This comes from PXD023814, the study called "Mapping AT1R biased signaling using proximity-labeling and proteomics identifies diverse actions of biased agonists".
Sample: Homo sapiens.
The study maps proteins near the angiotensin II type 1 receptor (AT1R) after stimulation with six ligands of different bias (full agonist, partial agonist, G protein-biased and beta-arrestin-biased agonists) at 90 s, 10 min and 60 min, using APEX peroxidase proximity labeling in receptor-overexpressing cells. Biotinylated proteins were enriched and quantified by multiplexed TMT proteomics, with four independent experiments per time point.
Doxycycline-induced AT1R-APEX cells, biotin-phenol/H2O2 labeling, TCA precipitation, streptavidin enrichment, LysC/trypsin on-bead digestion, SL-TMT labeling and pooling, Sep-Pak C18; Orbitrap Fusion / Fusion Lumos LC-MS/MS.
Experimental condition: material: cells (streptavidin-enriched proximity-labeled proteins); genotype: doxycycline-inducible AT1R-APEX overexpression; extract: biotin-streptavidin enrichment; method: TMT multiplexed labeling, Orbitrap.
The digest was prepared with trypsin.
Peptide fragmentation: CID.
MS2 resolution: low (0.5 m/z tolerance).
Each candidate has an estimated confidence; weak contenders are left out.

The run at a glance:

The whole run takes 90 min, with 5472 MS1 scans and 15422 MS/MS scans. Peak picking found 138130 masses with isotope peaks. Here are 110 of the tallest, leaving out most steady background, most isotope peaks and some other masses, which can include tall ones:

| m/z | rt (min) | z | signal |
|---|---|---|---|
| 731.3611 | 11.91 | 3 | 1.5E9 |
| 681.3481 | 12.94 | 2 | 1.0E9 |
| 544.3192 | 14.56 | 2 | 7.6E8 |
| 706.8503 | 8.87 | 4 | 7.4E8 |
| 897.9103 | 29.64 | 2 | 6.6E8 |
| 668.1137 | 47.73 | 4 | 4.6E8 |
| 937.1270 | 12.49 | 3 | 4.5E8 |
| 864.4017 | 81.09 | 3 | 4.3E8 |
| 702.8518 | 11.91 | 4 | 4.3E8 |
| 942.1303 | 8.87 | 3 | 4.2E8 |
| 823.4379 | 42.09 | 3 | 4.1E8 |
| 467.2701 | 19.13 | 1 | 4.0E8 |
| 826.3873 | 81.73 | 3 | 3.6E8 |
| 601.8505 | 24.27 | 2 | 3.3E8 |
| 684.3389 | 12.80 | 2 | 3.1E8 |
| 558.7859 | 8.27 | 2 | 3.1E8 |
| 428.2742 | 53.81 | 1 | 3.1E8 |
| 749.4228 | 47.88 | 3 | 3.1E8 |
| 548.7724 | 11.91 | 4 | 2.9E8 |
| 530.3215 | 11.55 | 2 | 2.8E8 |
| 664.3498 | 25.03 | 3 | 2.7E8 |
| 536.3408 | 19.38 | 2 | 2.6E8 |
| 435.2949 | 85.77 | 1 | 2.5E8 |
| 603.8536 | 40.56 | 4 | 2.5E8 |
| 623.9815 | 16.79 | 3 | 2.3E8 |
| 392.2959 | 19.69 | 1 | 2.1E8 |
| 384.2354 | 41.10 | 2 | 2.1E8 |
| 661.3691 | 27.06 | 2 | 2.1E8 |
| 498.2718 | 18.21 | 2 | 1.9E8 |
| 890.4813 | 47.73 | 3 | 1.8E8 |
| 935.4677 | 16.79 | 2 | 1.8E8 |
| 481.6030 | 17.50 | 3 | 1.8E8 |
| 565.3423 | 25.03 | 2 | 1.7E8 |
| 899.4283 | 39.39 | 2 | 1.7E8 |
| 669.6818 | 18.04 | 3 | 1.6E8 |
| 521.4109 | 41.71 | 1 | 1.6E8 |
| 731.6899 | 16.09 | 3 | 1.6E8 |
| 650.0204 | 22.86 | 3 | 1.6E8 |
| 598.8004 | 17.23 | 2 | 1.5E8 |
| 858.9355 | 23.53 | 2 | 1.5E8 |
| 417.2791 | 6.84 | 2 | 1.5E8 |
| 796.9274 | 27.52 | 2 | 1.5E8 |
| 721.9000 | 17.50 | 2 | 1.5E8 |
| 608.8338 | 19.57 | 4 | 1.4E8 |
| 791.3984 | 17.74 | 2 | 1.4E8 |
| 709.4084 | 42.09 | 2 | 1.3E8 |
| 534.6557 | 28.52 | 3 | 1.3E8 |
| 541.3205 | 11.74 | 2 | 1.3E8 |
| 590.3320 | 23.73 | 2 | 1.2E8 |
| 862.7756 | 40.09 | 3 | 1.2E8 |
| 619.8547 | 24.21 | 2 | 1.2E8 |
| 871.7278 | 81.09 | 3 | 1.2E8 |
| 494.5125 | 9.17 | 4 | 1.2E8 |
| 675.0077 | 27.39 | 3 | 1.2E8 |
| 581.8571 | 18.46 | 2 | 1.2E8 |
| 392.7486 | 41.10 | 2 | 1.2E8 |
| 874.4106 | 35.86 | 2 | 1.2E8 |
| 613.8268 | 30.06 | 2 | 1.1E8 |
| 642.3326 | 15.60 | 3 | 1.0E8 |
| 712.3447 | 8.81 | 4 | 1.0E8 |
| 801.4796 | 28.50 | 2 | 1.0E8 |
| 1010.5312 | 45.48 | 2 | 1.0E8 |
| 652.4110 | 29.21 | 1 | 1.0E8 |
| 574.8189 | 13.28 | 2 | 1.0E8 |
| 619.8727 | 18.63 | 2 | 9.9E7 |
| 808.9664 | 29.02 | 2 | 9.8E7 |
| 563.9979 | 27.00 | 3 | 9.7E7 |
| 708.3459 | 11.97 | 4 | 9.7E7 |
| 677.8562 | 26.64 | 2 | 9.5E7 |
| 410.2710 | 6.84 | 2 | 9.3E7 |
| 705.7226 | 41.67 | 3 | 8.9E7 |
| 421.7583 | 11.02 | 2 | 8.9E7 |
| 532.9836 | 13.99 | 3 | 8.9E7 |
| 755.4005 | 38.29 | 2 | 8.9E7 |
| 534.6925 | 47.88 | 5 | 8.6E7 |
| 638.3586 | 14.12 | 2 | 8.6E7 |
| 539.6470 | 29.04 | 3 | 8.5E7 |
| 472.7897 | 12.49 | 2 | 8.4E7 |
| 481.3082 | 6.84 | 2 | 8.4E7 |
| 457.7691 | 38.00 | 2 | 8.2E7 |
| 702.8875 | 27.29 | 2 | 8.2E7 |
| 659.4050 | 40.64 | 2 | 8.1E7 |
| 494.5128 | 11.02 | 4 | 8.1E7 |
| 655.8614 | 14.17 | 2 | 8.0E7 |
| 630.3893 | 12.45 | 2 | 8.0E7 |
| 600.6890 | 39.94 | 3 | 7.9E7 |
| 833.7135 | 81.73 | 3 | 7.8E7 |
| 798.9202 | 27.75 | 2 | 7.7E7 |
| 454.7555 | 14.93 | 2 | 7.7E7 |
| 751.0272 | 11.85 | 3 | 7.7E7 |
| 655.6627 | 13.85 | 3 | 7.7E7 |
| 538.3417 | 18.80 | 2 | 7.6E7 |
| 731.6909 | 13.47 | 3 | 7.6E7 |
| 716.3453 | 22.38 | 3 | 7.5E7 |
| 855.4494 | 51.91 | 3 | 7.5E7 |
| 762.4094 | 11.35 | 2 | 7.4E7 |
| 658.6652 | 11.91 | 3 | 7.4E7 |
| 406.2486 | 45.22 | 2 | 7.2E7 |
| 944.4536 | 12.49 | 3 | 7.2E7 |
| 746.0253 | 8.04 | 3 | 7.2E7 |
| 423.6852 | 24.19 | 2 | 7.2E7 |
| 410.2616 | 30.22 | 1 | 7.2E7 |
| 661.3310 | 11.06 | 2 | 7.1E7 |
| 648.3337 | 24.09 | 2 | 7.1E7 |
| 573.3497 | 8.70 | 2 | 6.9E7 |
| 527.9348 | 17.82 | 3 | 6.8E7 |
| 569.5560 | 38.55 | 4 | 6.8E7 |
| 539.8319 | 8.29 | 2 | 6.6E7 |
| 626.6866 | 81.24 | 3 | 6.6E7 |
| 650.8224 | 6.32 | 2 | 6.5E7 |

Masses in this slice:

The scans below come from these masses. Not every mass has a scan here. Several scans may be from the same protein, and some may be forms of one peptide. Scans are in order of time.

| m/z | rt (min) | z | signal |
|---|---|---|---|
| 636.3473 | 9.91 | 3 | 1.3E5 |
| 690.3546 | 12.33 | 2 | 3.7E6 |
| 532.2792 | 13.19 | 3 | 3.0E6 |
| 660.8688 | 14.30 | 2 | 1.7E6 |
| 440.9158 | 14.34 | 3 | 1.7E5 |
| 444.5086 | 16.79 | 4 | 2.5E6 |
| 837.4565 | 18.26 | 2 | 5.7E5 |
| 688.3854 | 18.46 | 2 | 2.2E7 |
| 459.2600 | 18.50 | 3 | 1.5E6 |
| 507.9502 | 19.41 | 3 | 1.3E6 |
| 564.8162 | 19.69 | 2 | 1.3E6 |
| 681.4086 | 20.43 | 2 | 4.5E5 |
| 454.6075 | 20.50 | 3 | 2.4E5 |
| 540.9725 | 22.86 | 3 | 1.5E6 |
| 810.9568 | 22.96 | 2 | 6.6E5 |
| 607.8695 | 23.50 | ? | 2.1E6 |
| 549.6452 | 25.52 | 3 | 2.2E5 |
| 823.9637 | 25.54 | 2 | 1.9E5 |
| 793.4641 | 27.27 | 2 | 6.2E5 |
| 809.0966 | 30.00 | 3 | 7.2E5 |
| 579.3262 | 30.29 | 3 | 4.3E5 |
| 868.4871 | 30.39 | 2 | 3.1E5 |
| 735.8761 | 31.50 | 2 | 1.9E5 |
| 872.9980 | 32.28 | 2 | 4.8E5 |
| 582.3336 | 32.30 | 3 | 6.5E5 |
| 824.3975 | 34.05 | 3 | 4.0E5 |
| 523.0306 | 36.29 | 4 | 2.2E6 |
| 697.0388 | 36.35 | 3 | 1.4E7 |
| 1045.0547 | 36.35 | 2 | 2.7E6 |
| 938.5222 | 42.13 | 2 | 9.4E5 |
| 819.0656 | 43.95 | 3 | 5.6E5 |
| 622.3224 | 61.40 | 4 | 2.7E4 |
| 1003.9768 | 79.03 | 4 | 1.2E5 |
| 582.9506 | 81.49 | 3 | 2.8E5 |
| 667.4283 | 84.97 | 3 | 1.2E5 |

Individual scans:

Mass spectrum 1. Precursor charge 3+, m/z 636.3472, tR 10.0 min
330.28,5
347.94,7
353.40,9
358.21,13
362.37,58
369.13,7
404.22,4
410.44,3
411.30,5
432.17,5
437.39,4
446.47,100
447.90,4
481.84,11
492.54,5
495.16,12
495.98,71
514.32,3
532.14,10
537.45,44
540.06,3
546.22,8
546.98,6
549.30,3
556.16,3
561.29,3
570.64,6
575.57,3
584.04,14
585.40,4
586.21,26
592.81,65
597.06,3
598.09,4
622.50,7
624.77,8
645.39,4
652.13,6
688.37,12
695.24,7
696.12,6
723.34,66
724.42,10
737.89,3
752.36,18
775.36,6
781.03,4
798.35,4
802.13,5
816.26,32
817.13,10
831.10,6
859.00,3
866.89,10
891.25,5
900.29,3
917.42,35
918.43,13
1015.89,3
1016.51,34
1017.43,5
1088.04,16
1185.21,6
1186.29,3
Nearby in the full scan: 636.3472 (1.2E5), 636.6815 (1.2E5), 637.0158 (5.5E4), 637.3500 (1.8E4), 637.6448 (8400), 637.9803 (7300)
Matches:
1. (+229.16)-QVEHPAVTGNLQTQR, 99%
Protein: Cell adhesion molecule 1 (CADM1, Q9BY67)
Interpreted peaks:
446.47,b6++
495.98,b7++
723.34,b4
592.81,y11++
362.37,b4++
537.45,b8-H2O++
917.42,y8
1016.51,y9
816.26,y7
586.21,b3
752.36,b12++
584.04,y11-H2O++
358.21,b1
918.43,y8 M+1
688.37,b11++
724.42,b4 M+1
817.13,y7 M+1
532.14,y4
866.89,b14++
546.22,b8++
775.36,y14++
1017.43,y9 M+1
330.28,a1
645.39,y5
404.22,y3
514.32,y4-H2O

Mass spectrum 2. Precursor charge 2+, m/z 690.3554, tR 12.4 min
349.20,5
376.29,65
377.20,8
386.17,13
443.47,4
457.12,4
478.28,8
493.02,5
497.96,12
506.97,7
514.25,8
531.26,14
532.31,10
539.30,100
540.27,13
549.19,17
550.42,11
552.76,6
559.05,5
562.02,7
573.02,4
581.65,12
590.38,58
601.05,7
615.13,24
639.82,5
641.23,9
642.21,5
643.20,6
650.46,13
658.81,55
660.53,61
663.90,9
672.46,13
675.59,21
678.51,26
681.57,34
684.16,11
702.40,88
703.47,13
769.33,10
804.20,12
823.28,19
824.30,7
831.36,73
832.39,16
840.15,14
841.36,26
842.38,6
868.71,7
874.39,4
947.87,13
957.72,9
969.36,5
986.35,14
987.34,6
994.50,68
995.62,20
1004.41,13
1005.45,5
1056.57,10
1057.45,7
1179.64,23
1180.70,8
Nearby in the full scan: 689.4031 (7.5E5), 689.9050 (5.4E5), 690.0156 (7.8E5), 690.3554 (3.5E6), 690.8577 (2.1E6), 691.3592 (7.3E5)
Matches:
1. TVGQYEYYK(+229.16), 99%
Protein: Ephrin-B2 (EFNB2, P52799)
Interpreted peaks:
539.30,y2
702.40,y3
831.36,y4
994.50,y5
376.29,y1
590.38,y7++
681.57,p-H2O++
841.36,b7
1179.64,y7
995.62,y5 M+1
823.28,b7-H2O
549.19,b5
832.39,y4 M+1
531.26,b5-H2O
986.35,b8-H2O
703.47,y3 M+1
540.27,y2 M+1
1004.41,b8
386.17,b4
497.96,y5++
377.20,y1 M+1
1180.70,y7 M+1
562.02,y6++
842.38,b7 M+1
552.76,y6-H2O++
1005.45,b8 M+1
639.82,y8++

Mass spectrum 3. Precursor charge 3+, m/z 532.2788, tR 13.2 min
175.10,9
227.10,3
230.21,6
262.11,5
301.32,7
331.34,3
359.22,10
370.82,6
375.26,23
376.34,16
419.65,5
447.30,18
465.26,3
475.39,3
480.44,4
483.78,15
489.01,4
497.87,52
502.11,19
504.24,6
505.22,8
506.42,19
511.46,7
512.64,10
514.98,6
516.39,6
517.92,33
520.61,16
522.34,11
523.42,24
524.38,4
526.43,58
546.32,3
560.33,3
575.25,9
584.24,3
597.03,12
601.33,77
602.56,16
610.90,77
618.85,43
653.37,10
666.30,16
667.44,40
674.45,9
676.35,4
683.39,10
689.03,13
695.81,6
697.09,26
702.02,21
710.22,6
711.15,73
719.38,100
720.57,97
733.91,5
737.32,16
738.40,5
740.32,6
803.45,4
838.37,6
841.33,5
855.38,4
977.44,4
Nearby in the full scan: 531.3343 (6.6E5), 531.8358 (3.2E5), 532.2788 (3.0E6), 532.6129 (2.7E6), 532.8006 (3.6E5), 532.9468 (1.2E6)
Matches:
1. (+229.16)-EFC(+57.02)ATRPELSR, 99%
Protein: G protein-coupled receptor kinase 6 (GRK6, P43250)
Interpreted peaks:
719.38,b4-H2O
601.33,y5
610.90,b8++
711.15,b10++
526.43,p-H2O+++
497.87,b6++
618.85,y10++
667.44,b9++
375.26,y3
702.02,b10-H2O++
506.42,b2
666.30,b3
737.32,b4
359.22,b1
175.10,y1
301.32,y5++
838.37,b5
504.24,y4
738.40,b4 M+1
262.11,y2
419.65,b5++
977.44,b6-NH3
546.32,b7++
465.26,y8++

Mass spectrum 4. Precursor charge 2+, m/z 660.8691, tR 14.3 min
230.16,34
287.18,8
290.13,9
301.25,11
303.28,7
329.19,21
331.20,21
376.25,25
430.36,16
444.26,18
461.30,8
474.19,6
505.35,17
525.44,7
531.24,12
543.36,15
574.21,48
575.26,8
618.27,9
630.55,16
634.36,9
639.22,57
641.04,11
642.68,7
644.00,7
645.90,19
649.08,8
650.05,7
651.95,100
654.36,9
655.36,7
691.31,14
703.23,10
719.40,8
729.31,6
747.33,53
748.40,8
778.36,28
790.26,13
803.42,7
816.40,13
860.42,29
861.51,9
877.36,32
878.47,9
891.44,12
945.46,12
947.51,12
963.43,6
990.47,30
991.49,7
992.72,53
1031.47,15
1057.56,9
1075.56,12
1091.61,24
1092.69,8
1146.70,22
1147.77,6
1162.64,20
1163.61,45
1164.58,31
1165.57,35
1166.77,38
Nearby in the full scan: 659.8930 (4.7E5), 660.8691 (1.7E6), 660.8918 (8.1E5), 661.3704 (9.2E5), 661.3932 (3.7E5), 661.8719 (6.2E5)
Matches:
1. (+229.16)-TLSSELSQAR, 99%
Protein: Ezrin (EZR, P15311)
Interpreted peaks:
651.95,p-H2O++
747.33,b5
574.21,y5
877.36,y8
990.47,y9
860.42,b6
1146.70,b9
331.20,b1
444.26,b2
790.26,y7
531.24,b3
1075.56,b8
947.51,b7
703.23,y6
878.47,y8 M+1
861.51,b6 M+1
618.27,b4
1057.56,b8-H2O
748.40,b5 M+1
575.26,y5 M+1
719.40,a5
461.30,y4
991.49,y9 M+1
303.28,a1
1147.77,b9 M+1
729.31,b5-H2O

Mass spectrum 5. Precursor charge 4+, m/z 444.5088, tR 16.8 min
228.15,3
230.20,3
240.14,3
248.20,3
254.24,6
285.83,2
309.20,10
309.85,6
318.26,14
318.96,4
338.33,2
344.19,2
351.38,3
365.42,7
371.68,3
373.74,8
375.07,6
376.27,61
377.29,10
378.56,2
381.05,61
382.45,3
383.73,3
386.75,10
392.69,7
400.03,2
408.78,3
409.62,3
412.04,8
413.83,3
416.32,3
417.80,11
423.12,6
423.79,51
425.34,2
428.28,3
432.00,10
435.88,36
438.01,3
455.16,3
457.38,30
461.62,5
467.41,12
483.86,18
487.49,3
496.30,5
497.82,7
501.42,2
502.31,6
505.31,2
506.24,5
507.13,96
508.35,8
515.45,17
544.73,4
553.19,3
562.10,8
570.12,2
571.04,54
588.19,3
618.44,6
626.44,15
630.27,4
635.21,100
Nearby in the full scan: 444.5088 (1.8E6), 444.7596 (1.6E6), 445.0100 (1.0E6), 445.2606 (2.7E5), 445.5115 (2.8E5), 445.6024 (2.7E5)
Matches:
1. (+229.16)-KPDTIEVQQMK(+229.16), 50%
2. K(+229.16)PDTIEVQQMK(+229.16), 40%
Same sequence; the site is what is uncertain.
Protein: Ezrin (EZR, P15311) (or a close relative)
Interpreted peaks (top candidate):
635.21,y3
507.13,y2
376.27,y1
571.04,b8++
457.38,b6++
318.26,y3++
432.00,y5++
377.29,y1 M+1
455.16,b2

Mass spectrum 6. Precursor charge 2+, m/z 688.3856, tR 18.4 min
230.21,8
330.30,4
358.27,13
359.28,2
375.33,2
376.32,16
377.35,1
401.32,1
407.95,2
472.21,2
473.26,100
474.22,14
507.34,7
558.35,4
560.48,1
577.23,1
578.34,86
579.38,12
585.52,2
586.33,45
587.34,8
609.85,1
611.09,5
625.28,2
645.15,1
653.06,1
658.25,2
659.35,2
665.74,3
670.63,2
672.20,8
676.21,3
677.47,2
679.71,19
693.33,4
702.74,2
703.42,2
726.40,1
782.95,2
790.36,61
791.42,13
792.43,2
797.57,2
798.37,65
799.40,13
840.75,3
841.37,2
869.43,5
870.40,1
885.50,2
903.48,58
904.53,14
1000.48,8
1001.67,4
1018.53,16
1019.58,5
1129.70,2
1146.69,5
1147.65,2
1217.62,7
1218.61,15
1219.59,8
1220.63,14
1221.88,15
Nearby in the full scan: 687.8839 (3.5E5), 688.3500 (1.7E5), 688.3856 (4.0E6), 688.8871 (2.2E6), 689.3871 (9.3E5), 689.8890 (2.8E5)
Matches:
1. (+229.16)-QDLPDAMK(+229.16), 99%
Protein: ADP-ribosylation factor 6 (ARF6, P62330)
Interpreted peaks:
473.26,b2
578.34,y3
798.37,b5
790.36,y5
903.48,y6
586.33,b3
679.71,p-H2O++
376.32,y1
1018.53,y7
474.22,b2 M+1
904.53,y6 M+1
799.40,b5 M+1
791.42,y5 M+1
358.27,b1 or y1-H2O
579.38,y3 M+1
587.34,b3 M+1
507.34,y2
869.43,b6
1019.58,y7 M+1
558.35,a3
330.30,a1
693.33,y4
841.37,a6
885.50,y6-H2O
377.35,y1 M+1
870.40,b6 M+1

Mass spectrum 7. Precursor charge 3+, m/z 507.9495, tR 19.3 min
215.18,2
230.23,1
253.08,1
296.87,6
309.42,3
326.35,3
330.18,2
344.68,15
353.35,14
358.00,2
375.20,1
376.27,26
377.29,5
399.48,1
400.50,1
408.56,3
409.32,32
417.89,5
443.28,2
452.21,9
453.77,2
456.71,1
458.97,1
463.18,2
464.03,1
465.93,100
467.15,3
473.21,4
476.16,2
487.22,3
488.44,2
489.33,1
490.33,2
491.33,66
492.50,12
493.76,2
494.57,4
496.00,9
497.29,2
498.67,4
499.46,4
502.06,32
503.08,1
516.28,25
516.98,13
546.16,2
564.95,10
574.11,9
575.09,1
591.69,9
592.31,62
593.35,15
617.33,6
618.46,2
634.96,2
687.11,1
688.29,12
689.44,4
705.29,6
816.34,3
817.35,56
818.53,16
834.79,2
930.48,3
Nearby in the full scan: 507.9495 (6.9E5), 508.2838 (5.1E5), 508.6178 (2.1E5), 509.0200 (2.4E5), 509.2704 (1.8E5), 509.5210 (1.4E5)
Matches:
1. (+229.16)-AMNAAEITDK(+229.16), 99%
Protein: ADP-ribosylation factor 1 (ARF1, P84077) (or a close relative)
Interpreted peaks:
465.93,b7++
491.33,y2
592.31,y3
817.35,b6
409.32,b6++
502.06,p-H2O+++
376.27,y1
516.28,b8++
818.53,b6 M+1
344.68,b5++
593.35,y3 M+1
353.35,y4++
492.50,y2 M+1
688.29,b5
564.95,b9-H2O++
574.11,b9++
617.33,b4
705.29,y4
296.87,y3++
417.89,y5++
377.29,y1 M+1
473.21,y2-H2O
689.44,b5 M+1
930.48,b7
546.16,b3
618.46,b4 M+1

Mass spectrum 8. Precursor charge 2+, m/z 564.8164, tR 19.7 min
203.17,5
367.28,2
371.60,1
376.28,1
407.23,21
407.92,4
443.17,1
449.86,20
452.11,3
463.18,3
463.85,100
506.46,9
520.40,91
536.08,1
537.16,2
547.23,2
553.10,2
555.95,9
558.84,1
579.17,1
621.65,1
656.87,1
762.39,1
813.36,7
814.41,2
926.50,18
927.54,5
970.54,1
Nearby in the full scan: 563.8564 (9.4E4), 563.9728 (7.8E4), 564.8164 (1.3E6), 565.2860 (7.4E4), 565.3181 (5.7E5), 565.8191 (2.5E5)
Matches:
1. (+229.16)-HPDYAILA, 99%
Protein: Ribonucleoside-diphosphate reductase large subunit (RRM1, P23921)
Interpreted peaks:
463.85,b6++
520.40,b7++
407.23,b5++
926.50,b6
555.95,p-H2O++
813.36,b5
203.17,y2
927.54,b6 M+1
814.41,b5 M+1
367.28,b1

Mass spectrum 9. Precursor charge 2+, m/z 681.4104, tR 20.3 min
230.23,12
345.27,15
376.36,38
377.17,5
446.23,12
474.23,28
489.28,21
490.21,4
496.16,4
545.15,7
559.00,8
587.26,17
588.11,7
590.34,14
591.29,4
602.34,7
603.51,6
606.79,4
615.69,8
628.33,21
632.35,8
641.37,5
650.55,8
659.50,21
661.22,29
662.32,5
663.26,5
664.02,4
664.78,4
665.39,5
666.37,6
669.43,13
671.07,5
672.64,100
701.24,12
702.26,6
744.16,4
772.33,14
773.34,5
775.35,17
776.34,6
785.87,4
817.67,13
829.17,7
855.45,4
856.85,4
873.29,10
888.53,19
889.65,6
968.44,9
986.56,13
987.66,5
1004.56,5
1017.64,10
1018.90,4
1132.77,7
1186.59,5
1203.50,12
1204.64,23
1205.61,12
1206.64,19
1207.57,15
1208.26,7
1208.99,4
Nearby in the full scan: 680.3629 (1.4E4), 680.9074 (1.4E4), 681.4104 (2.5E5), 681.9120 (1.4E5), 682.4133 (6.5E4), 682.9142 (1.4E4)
Matches:
1. (+229.16)-DELNATLK(+229.16), 99%
Protein: Centrosomal protein of 89 kDa (CEP89, Q96ST8)
Interpreted peaks:
672.64,p-H2O++
376.36,y1
661.22,y4
474.23,b2
489.28,y2
888.53,y6
587.26,b3
775.35,y5
345.27,b1
590.34,y3
772.33,b5
986.56,b7
701.24,b4
446.23,a2
1017.64,y7
873.29,b6
968.44,b7-H2O
588.11,b3 M+1
889.65,y6 M+1
776.34,y5 M+1
702.26,b4 M+1
662.32,y4 M+1
377.17,y1 M+1
773.34,b5 M+1
987.66,b7 M+1
855.45,b6-H2O
490.21,y2 M+1
591.29,y3 M+1

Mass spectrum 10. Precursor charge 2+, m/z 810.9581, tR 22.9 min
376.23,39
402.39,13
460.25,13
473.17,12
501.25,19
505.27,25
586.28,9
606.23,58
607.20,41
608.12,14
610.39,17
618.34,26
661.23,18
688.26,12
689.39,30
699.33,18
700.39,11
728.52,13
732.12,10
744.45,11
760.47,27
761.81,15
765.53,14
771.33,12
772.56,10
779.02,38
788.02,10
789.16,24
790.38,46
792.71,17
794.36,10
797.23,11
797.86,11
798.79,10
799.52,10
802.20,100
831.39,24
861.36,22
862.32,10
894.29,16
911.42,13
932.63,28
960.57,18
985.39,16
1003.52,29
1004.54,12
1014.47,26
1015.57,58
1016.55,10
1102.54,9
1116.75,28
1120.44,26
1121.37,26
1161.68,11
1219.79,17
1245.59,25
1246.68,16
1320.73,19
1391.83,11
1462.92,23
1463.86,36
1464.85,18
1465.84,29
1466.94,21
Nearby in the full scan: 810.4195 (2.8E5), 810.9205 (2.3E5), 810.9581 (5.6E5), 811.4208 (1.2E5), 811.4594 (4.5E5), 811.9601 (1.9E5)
Matches:
1. (+229.16)-ATVC(+57.02)EAAALEK(+229.16), 99%
Protein: Palmitoyltransferase ZDHHC18 (ZDHHC18, Q9NUE0)
Interpreted peaks:
802.20,p-H2O++
790.38,b5
376.23,y1
689.39,y4
1003.52,b8
760.47,y5
1120.44,y8
618.34,y3
505.27,y2
1245.59,b10
831.39,y6
861.36,b6
501.25,b3
1320.73,y10
661.23,b4
960.57,y7
610.39,y9++
1246.68,b10 M+1
985.39,b8-H2O
1004.54,b8 M+1
862.32,b6 M+1
1102.54,y8-H2O

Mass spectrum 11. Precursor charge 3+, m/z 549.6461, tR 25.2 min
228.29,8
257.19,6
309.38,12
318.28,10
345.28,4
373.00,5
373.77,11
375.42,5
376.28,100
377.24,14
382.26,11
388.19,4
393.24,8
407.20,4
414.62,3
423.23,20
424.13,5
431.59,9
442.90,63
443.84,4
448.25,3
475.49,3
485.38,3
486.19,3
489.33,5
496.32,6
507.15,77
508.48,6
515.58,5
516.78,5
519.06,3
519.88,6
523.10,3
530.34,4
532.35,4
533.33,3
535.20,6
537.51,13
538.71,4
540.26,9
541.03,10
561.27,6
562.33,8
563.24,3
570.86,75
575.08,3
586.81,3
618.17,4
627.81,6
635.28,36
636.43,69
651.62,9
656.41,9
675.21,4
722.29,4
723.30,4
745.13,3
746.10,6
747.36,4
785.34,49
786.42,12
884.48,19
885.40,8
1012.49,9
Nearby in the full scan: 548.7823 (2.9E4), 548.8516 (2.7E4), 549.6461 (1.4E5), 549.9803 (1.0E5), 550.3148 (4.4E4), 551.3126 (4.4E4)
Matches:
1. (+229.16)-PDTIEVQQMK(+229.16), 99%
Protein: Ezrin (EZR, P15311) (or a close relative)
Interpreted peaks:
376.28,y1
507.15,y2 or b7++
570.86,b8++
636.43,b9++
442.90,b6++
785.34,b5
635.28,y3
423.23,y5-NH3++ or y5-H2O++
884.48,b6
377.24,y1 M+1
786.42,b5 M+1
382.26,y4++
318.28,y3++
1012.49,b7
656.41,b4
431.59,y5++
885.40,b6 M+1
393.24,b5++
496.32,y6++

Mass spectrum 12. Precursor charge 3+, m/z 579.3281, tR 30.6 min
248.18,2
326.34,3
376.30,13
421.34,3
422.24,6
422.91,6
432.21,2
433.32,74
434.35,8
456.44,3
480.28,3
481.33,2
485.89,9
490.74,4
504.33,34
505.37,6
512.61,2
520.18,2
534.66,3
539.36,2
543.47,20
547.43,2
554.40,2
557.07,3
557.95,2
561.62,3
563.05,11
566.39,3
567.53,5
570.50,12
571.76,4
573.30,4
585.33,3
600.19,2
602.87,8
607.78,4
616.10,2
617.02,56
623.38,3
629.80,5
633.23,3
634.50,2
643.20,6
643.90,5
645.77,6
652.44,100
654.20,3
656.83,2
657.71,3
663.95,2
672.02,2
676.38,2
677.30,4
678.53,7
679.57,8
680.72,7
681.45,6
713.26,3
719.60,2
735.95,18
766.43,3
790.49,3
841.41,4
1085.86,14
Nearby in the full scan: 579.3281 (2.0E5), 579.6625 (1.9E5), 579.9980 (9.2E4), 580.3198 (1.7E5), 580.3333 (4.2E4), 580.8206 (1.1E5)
Matches:
1. (+229.16)-LLEQQEDFAGK(+229.16), 99%
Protein: Centrosomal protein of 89 kDa (CEP89, Q96ST8)
Interpreted peaks:
652.44,b9++
433.32,y2
617.02,b8++
504.33,y3
543.47,b7++
1085.86,b7
376.30,y1
485.89,b6++
434.35,y2 M+1
505.37,y3 M+1
841.41,b5
585.33,b3
766.43,y5
456.44,b2

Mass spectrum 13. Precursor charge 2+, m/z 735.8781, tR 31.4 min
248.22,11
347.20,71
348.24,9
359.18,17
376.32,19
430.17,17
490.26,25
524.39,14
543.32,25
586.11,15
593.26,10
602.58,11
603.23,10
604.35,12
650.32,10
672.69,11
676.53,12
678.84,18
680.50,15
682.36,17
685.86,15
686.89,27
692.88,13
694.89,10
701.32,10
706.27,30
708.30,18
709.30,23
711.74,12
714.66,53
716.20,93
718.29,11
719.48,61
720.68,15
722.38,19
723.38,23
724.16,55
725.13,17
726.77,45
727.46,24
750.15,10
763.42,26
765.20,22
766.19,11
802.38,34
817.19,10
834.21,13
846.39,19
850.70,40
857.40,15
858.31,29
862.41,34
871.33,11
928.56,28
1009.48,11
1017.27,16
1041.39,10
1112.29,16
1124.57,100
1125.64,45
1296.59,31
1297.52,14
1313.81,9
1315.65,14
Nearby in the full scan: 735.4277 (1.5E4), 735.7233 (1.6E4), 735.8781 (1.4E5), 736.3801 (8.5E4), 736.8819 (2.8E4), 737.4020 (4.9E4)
Matches:
1. (+229.16)-EALYGVFDGDR, 99%
Protein: PH domain leucine-rich repeat-containing protein phosphatase 1 (PHLPP1, O60346)
Interpreted peaks:
1124.57,b8
347.20,y3
726.77,p-H2O++
1125.64,b8 M+1
862.41,b6
1296.59,b10
706.27,b4
763.42,b5
543.32,b3
765.20,y7
708.30,y6
430.17,b2
359.18,b1
1297.52,b10 M+1
766.19,y7 M+1
1009.48,b7
1041.39,y9

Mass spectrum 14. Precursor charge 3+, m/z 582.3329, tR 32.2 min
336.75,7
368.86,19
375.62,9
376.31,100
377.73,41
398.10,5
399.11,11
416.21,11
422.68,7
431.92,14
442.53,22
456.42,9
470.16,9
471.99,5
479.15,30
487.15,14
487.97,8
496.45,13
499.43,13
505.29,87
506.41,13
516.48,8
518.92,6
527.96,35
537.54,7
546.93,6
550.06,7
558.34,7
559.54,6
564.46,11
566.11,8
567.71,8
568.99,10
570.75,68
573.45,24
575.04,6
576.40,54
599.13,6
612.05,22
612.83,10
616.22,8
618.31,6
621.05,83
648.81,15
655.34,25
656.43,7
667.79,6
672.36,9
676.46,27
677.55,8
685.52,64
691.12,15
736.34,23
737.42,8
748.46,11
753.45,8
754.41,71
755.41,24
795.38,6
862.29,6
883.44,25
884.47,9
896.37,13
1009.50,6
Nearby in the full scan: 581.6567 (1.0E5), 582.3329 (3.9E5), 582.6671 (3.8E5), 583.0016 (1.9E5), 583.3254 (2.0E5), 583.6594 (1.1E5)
Matches:
1. (+229.16)-LLQAVENGDAEK(+229.16), 99%
Protein: Ankycorbin (RAI14, Q9P0K7)
Interpreted peaks:
376.31,y1
505.29,y2
621.05,b10++
754.41,b5
685.52,b11++
377.73,b5++
527.96,b8++
676.46,b11-H2O++
655.34,b4
883.44,b6
755.41,b5 M+1
736.34,b5-H2O
442.53,b6++
691.12,y4
487.15,y2-H2O or y7-H2O++
431.92,y6++
499.43,b7++
506.41,y2 M+1
496.45,y7++
748.46,y5
884.47,b6 M+1
456.42,b2
558.34,y3-H2O
656.43,b4 M+1
862.29,y6

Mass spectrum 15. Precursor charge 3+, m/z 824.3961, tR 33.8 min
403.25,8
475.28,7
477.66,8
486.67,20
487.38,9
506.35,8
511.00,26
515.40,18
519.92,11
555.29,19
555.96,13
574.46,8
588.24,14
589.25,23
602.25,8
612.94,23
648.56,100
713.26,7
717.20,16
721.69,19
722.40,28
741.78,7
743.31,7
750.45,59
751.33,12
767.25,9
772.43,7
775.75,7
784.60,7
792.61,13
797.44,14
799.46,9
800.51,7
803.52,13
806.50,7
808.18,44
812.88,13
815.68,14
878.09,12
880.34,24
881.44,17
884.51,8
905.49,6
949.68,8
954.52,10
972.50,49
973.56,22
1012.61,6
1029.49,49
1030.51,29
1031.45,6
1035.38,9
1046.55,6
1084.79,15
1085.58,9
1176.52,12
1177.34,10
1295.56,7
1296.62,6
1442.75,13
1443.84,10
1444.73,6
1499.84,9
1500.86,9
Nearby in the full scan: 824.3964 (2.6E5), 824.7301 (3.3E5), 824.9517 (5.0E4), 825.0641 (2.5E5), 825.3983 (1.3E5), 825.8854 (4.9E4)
Matches:
1. (+229.16)-M(+15.99)FQEVSAADAFGPGTEGQVER, 90%
Protein: Interleukin-6 receptor subunit beta (IL6ST, P40189)
Interpreted peaks:
648.56,b10++
750.45,b12++
972.50,y9
1029.49,y10
1030.51,y10 M+1
880.34,b5
589.25,y11++
973.56,y9 M+1
486.67,y9++
555.29,b8++
721.69,b11++
515.40,y10++
881.44,b5 M+1
717.20,y6 or y14++
1084.79,b19++
588.24,y5
1442.75,b11
878.09,b15++
1176.52,y11
1177.34,y11 M+1
1443.84,b11 M+1
1035.38,b18++
403.25,y3
1295.56,b10
1296.62,b10 M+1

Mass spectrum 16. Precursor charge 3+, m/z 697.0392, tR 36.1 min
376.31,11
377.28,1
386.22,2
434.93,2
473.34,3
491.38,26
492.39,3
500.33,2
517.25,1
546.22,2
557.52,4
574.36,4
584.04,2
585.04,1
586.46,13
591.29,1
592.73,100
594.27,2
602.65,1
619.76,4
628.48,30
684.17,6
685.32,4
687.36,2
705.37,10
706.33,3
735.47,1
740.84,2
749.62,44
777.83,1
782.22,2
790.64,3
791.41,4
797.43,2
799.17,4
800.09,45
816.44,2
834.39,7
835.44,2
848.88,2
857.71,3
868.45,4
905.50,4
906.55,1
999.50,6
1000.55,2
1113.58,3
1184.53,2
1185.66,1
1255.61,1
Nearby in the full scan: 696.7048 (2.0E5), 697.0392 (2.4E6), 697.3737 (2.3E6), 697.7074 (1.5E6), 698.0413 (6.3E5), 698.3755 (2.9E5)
Compared with scan 7, the neutral mass is about 567.27 Da heavier. The peaks in common include scan 7's y1, y2 and y4. Shifted by that mass, divided by the ion's charge: that scan's b3 to 1113.58 (b8 here), b4 to 1184.53 (b9 here), b5 to 1255.61 (b10 here), b5++ to 628.48 (b10++ here), b7++ to 749.62 (b12++ here).
Matches:
1. (+229.16)-QDLPNAMNAAEITDK(+229.16), 99%
Protein: ADP-ribosylation factor 1 (ARF1, P84077) (or a close relative)
Interpreted peaks:
592.73,b9++
800.09,b13++
749.62,b12++
628.48,b10++
491.38,y2
586.46,b3
376.31,y1
705.37,y4
834.39,y5
999.50,b7
868.45,b6
905.50,y6
574.36,y3-H2O
557.52,b8++
492.39,y2 M+1
1113.58,b8
706.33,y4 M+1
500.33,b7++
584.04,b9-H2O++
835.44,y5 M+1
1184.53,b9
687.36,y4-H2O
1000.55,b7 M+1
1185.66,b9 M+1
1255.61,b10
377.28,y1 M+1
906.55,y6 M+1

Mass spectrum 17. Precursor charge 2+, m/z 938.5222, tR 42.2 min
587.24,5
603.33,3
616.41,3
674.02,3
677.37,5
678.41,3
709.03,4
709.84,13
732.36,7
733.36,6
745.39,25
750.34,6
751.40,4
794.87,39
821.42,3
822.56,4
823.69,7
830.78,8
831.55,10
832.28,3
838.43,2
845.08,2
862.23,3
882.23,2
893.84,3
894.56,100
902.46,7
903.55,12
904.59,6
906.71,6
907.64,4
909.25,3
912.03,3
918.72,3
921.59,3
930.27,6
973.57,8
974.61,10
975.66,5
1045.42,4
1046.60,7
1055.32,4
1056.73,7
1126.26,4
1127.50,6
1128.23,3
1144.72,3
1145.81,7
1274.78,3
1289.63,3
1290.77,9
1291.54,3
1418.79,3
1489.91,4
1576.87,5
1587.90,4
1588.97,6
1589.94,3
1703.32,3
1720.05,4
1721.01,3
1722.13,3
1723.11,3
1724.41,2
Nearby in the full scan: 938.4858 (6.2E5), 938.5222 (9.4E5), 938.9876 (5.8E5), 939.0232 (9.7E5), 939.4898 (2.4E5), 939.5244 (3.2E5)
Matches:
1. (+229.16)-ASSQEVAAPELLYLR, 99%
Protein: Centrosomal protein of 89 kDa (CEP89, Q96ST8)
Interpreted peaks:
745.39,y13++
903.55,y7
974.61,y8
831.55,b6
973.57,b8
732.36,b5
902.46,b7
904.59,y7 M+1
1588.97,b13
677.37,y5
975.66,y8 M+1
1144.72,y10
1589.94,b13 M+1
678.41,y5 M+1
603.33,b4

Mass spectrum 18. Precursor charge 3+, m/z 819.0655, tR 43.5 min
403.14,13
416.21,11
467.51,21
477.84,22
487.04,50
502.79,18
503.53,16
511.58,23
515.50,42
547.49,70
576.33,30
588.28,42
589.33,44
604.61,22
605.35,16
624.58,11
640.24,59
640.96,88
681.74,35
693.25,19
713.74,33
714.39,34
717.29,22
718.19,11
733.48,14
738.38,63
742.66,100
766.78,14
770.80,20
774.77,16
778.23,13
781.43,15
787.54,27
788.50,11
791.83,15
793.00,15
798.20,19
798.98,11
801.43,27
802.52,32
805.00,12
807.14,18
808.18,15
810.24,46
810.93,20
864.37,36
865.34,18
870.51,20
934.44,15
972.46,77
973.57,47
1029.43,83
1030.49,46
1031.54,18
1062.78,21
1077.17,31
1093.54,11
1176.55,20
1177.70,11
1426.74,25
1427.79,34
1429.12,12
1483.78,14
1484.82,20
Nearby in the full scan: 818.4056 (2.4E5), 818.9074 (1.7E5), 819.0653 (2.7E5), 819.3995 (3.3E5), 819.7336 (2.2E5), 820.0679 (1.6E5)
Compared with scan 15, this peptide measures about 15.99 Da lighter. Recurring here: scan 15's y3, y5, y9, y10, y10++ and y11. Moved by the same mass, divided by the ion's charge: that scan's b5 to 864.37, b10++ to 640.24, b11 to 1426.74, b11++ to 713.74, b12++ to 742.66.
Matches:
1. (+229.16)-MFQEVSAADAFGPGTEGQVER, 90%
Protein: Interleukin-6 receptor subunit beta (IL6ST, P40189)
Interpreted peaks:
742.66,b12++
1029.43,y10
972.46,y9
640.24,b10++
973.57,y9 M+1
1030.49,y10 M+1
588.28,y5
515.50,y10++
864.37,b5
681.74,y13++
713.74,b11++
787.54,y16-H2O++
801.43,y7-NH3
1426.74,b11
717.29,y6
1176.55,y11
865.34,b5 M+1
934.44,b16++ or b6-NH3
733.48,b12-H2O++
1483.78,b12
403.14,y3
1093.54,b8
1177.70,y11 M+1
718.19,y6 M+1
624.58,y12++

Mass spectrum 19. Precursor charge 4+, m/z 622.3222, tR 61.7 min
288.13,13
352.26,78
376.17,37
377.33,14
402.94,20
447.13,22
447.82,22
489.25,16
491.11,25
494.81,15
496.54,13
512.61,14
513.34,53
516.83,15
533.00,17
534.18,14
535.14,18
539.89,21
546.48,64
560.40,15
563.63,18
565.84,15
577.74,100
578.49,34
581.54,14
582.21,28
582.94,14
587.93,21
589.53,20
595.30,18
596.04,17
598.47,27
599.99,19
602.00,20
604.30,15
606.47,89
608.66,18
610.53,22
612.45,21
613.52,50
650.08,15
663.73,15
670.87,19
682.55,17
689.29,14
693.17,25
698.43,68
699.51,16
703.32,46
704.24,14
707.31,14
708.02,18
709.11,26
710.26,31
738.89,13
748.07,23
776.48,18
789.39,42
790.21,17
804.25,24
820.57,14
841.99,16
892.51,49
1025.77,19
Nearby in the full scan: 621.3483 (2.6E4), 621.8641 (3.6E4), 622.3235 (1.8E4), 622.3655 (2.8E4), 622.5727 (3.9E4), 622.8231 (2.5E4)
Matches:
1. (+229.16)-C(+57.02)VAFLDGVAEYEVTPDDK(+229.16), 99%
Protein: G protein-coupled receptor kinase 6 (GRK6, P43250)
Interpreted peaks:
606.47,y3
352.26,y4++
698.43,y10++
892.51,b14++
703.32,y4
376.17,y1
491.11,y2
804.25,y5
748.07,y11++
776.48,y12++
489.25,b2
841.99,b13++
560.40,b3
516.83,y7++
689.29,b4-H2O or y10-H2O++
704.24,y4 M+1
707.31,b4

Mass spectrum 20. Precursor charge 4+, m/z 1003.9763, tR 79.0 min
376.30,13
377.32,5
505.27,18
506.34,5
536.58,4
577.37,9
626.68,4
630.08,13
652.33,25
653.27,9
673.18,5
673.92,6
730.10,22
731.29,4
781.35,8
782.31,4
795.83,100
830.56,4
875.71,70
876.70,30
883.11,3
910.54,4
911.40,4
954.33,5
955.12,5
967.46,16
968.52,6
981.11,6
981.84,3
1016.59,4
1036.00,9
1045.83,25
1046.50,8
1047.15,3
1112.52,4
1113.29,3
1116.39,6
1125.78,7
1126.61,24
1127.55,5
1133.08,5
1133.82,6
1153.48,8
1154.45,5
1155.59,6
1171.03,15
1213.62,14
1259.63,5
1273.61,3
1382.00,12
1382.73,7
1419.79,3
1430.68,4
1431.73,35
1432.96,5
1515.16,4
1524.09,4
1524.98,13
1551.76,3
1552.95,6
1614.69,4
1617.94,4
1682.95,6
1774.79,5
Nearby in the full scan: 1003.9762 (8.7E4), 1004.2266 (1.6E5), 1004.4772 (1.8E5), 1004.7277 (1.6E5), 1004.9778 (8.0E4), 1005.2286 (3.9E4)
Matches:
1. (+229.16)-RVETNQDWSLMC(+57.02)PNEC(+57.02)PGLDEVWGEEFEK(+229.16), 99%
Protein: Ribonucleoside-diphosphate reductase large subunit (RRM1, P23921)
Interpreted peaks:
795.83,b11++
875.71,b12++
652.33,y3
1045.83,b15++
730.10,b10++
505.27,y2
967.46,y6
376.30,y1
630.08,b8++
577.37,y7++
653.27,y3 M+1
1153.48,y7
781.35,y4
981.11,b14++
968.52,y6 M+1
1154.45,y7 M+1
377.32,y1 M+1
506.34,y2 M+1
782.31,y4 M+1
910.54,y5

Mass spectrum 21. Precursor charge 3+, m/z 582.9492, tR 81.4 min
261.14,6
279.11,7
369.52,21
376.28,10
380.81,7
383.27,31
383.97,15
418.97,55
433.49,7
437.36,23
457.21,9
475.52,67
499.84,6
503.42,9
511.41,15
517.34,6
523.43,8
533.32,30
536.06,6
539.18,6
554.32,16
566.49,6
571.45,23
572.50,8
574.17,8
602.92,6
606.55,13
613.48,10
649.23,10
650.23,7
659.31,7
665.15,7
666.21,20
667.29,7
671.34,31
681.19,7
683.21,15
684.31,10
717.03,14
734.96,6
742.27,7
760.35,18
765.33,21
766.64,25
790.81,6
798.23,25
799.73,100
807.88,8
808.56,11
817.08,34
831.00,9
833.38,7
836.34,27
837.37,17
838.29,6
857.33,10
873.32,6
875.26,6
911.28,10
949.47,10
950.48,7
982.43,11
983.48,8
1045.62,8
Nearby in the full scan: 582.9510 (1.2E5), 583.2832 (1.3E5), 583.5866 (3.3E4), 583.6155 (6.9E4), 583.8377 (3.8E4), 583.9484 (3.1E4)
Matches:
1. (+229.16)-LC(+57.02)YVALDFEQEM, 99%
Protein: Actin, cytoplasmic 2 (ACTG1, P63261) (or a close relative)
Interpreted peaks:
799.73,b11++
475.52,b6++
671.34,b9++
383.27,b4++
836.34,b5
798.23,y6
765.33,b4
666.21,b3 or y5-NH3
837.37,b5 M+1
683.21,y5
606.55,b8++
982.43,y8
949.47,b6
911.28,y7
983.48,y8 M+1
279.11,y2
665.15,y5-H2O
950.48,b6 M+1
734.96,b10++
536.06,y4

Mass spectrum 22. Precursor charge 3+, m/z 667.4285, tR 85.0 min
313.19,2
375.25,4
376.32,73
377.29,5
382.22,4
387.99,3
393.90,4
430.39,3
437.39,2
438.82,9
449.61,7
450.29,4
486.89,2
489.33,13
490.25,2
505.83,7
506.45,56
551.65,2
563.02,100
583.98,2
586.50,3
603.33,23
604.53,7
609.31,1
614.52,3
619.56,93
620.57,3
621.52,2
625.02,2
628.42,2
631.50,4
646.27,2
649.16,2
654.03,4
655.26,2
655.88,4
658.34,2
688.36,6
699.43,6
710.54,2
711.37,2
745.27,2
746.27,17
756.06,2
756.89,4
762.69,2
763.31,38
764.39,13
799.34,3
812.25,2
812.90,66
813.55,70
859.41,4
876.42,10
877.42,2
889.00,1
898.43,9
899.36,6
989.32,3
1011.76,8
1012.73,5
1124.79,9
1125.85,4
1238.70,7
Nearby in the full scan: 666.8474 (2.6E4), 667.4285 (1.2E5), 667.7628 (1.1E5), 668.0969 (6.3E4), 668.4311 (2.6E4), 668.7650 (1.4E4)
Matches:
1. (+229.16)-LVFVPLLLLC(+57.02)NIK(+229.16), 99%
Protein: Equilibrative nucleoside transporter 1 (SLC29A1, Q99808)
Interpreted peaks:
563.02,b8++
619.56,b9++
376.32,y1
812.90,b12++
506.45,b7++
763.31,y4
603.33,y3
746.27,y4-NH3
489.33,y2
764.39,y4 M+1
876.42,y5
438.82,y5++
1124.79,b8
898.43,b6
1011.76,b7
688.36,b4
899.36,b6 M+1
699.43,b10++
377.29,y1 M+1
1012.73,b7 M+1
859.41,y5-NH3
382.22,y4++
1125.85,b8 M+1
490.25,y2 M+1
877.42,y5 M+1

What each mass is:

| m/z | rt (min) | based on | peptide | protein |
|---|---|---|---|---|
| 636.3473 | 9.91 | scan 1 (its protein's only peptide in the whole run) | (+229.16)-QVEHPAVTGNLQTQR | CADM1 (rests on one peptide) |
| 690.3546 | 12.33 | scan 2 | TVGQYEYYK(+229.16) | EFNB2 |
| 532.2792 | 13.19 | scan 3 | (+229.16)-EFC(+57.02)ATRPELSR | GRK6 |
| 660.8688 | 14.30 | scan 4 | (+229.16)-TLSSELSQAR | EZR |
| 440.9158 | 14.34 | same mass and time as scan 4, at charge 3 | (+229.16)-TLSSELSQAR | EZR |
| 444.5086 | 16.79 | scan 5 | (+229.16)-KPDTIEVQQMK(+229.16) (site uncertain) | EZR (or a close relative) |
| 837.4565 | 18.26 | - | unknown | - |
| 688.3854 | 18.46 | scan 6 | (+229.16)-QDLPDAMK(+229.16) | ARF6 |
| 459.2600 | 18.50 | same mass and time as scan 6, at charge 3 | (+229.16)-QDLPDAMK(+229.16) | ARF6 |
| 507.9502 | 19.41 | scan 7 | (+229.16)-AMNAAEITDK(+229.16) | ARF1 (or a close relative) |
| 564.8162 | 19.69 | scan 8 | (+229.16)-HPDYAILA | RRM1 |
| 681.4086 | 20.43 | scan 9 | (+229.16)-DELNATLK(+229.16) | CEP89 |
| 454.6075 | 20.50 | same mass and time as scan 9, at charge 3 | (+229.16)-DELNATLK(+229.16) | CEP89 |
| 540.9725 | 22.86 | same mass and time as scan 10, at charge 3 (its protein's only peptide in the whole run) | (+229.16)-ATVC(+57.02)EAAALEK(+229.16) | ZDHHC18 (rests on one peptide) |
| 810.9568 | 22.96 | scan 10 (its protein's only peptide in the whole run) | (+229.16)-ATVC(+57.02)EAAALEK(+229.16) | ZDHHC18 (rests on one peptide) |
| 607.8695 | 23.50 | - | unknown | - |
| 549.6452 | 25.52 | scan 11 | (+229.16)-PDTIEVQQMK(+229.16) | EZR (or a close relative) |
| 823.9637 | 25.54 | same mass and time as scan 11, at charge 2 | (+229.16)-PDTIEVQQMK(+229.16) | EZR (or a close relative) |
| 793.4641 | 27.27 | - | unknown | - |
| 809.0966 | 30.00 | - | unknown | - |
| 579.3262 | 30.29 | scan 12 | (+229.16)-LLEQQEDFAGK(+229.16) | CEP89 |
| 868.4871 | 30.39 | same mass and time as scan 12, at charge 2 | (+229.16)-LLEQQEDFAGK(+229.16) | CEP89 |
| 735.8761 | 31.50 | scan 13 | (+229.16)-EALYGVFDGDR | PHLPP1 |
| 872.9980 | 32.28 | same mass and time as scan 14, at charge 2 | (+229.16)-LLQAVENGDAEK(+229.16) | RAI14 |
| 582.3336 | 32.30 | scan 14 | (+229.16)-LLQAVENGDAEK(+229.16) | RAI14 |
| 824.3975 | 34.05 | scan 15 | (+229.16)-M(+15.99)FQEVSAADAFGPGTEGQVER | IL6ST |
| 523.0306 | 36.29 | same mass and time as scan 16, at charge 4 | (+229.16)-QDLPNAMNAAEITDK(+229.16) | ARF1 (or a close relative) |
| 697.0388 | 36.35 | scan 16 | (+229.16)-QDLPNAMNAAEITDK(+229.16) | ARF1 (or a close relative) |
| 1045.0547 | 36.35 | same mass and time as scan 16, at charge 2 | (+229.16)-QDLPNAMNAAEITDK(+229.16) | ARF1 (or a close relative) |
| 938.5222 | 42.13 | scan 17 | (+229.16)-ASSQEVAAPELLYLR | CEP89 |
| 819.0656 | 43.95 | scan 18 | (+229.16)-MFQEVSAADAFGPGTEGQVER | IL6ST |
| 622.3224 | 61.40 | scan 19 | (+229.16)-C(+57.02)VAFLDGVAEYEVTPDDK(+229.16) | GRK6 |
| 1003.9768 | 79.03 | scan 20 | (+229.16)-RVETNQDWSLMC(+57.02)PNEC(+57.02)PGLDEVWGEEFEK(+229.16) | RRM1 |
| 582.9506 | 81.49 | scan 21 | (+229.16)-LC(+57.02)YVALDFEQEM | ACTG1 (or a close relative) |
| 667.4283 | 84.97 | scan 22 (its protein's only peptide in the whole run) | (+229.16)-LVFVPLLLLC(+57.02)NIK(+229.16) | SLC29A1 (rests on one peptide) |

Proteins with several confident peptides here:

- Scans 3 and 19: 2 peptides of G protein-coupled receptor kinase 6 (GRK6, P43250). These scans cover residues 69-97 of its 576 residues.
- Scans 4, 5 and 11: 3 peptides of Ezrin (EZR, P15311). These scans cover residues 296-306 and 533-542 of its 586 residues. 2 of the peptides could also come from a close relative.
- Scans 7 and 16: 2 peptides of ADP-ribosylation factor 1 (ARF1, P84077). These scans cover residues 128-142 of its 181 residues. Each could also come from a close relative.
- Scans 8 and 20: 2 peptides of Ribonucleoside-diphosphate reductase large subunit (RRM1, P23921). These scans cover residues 71-78 and 341-369 of its 792 residues.
- Scans 9, 12 and 17: 3 peptides of Centrosomal protein of 89 kDa (CEP89, Q96ST8). These scans cover residues 291-305, 381-388 and 672-682 of its 783 residues.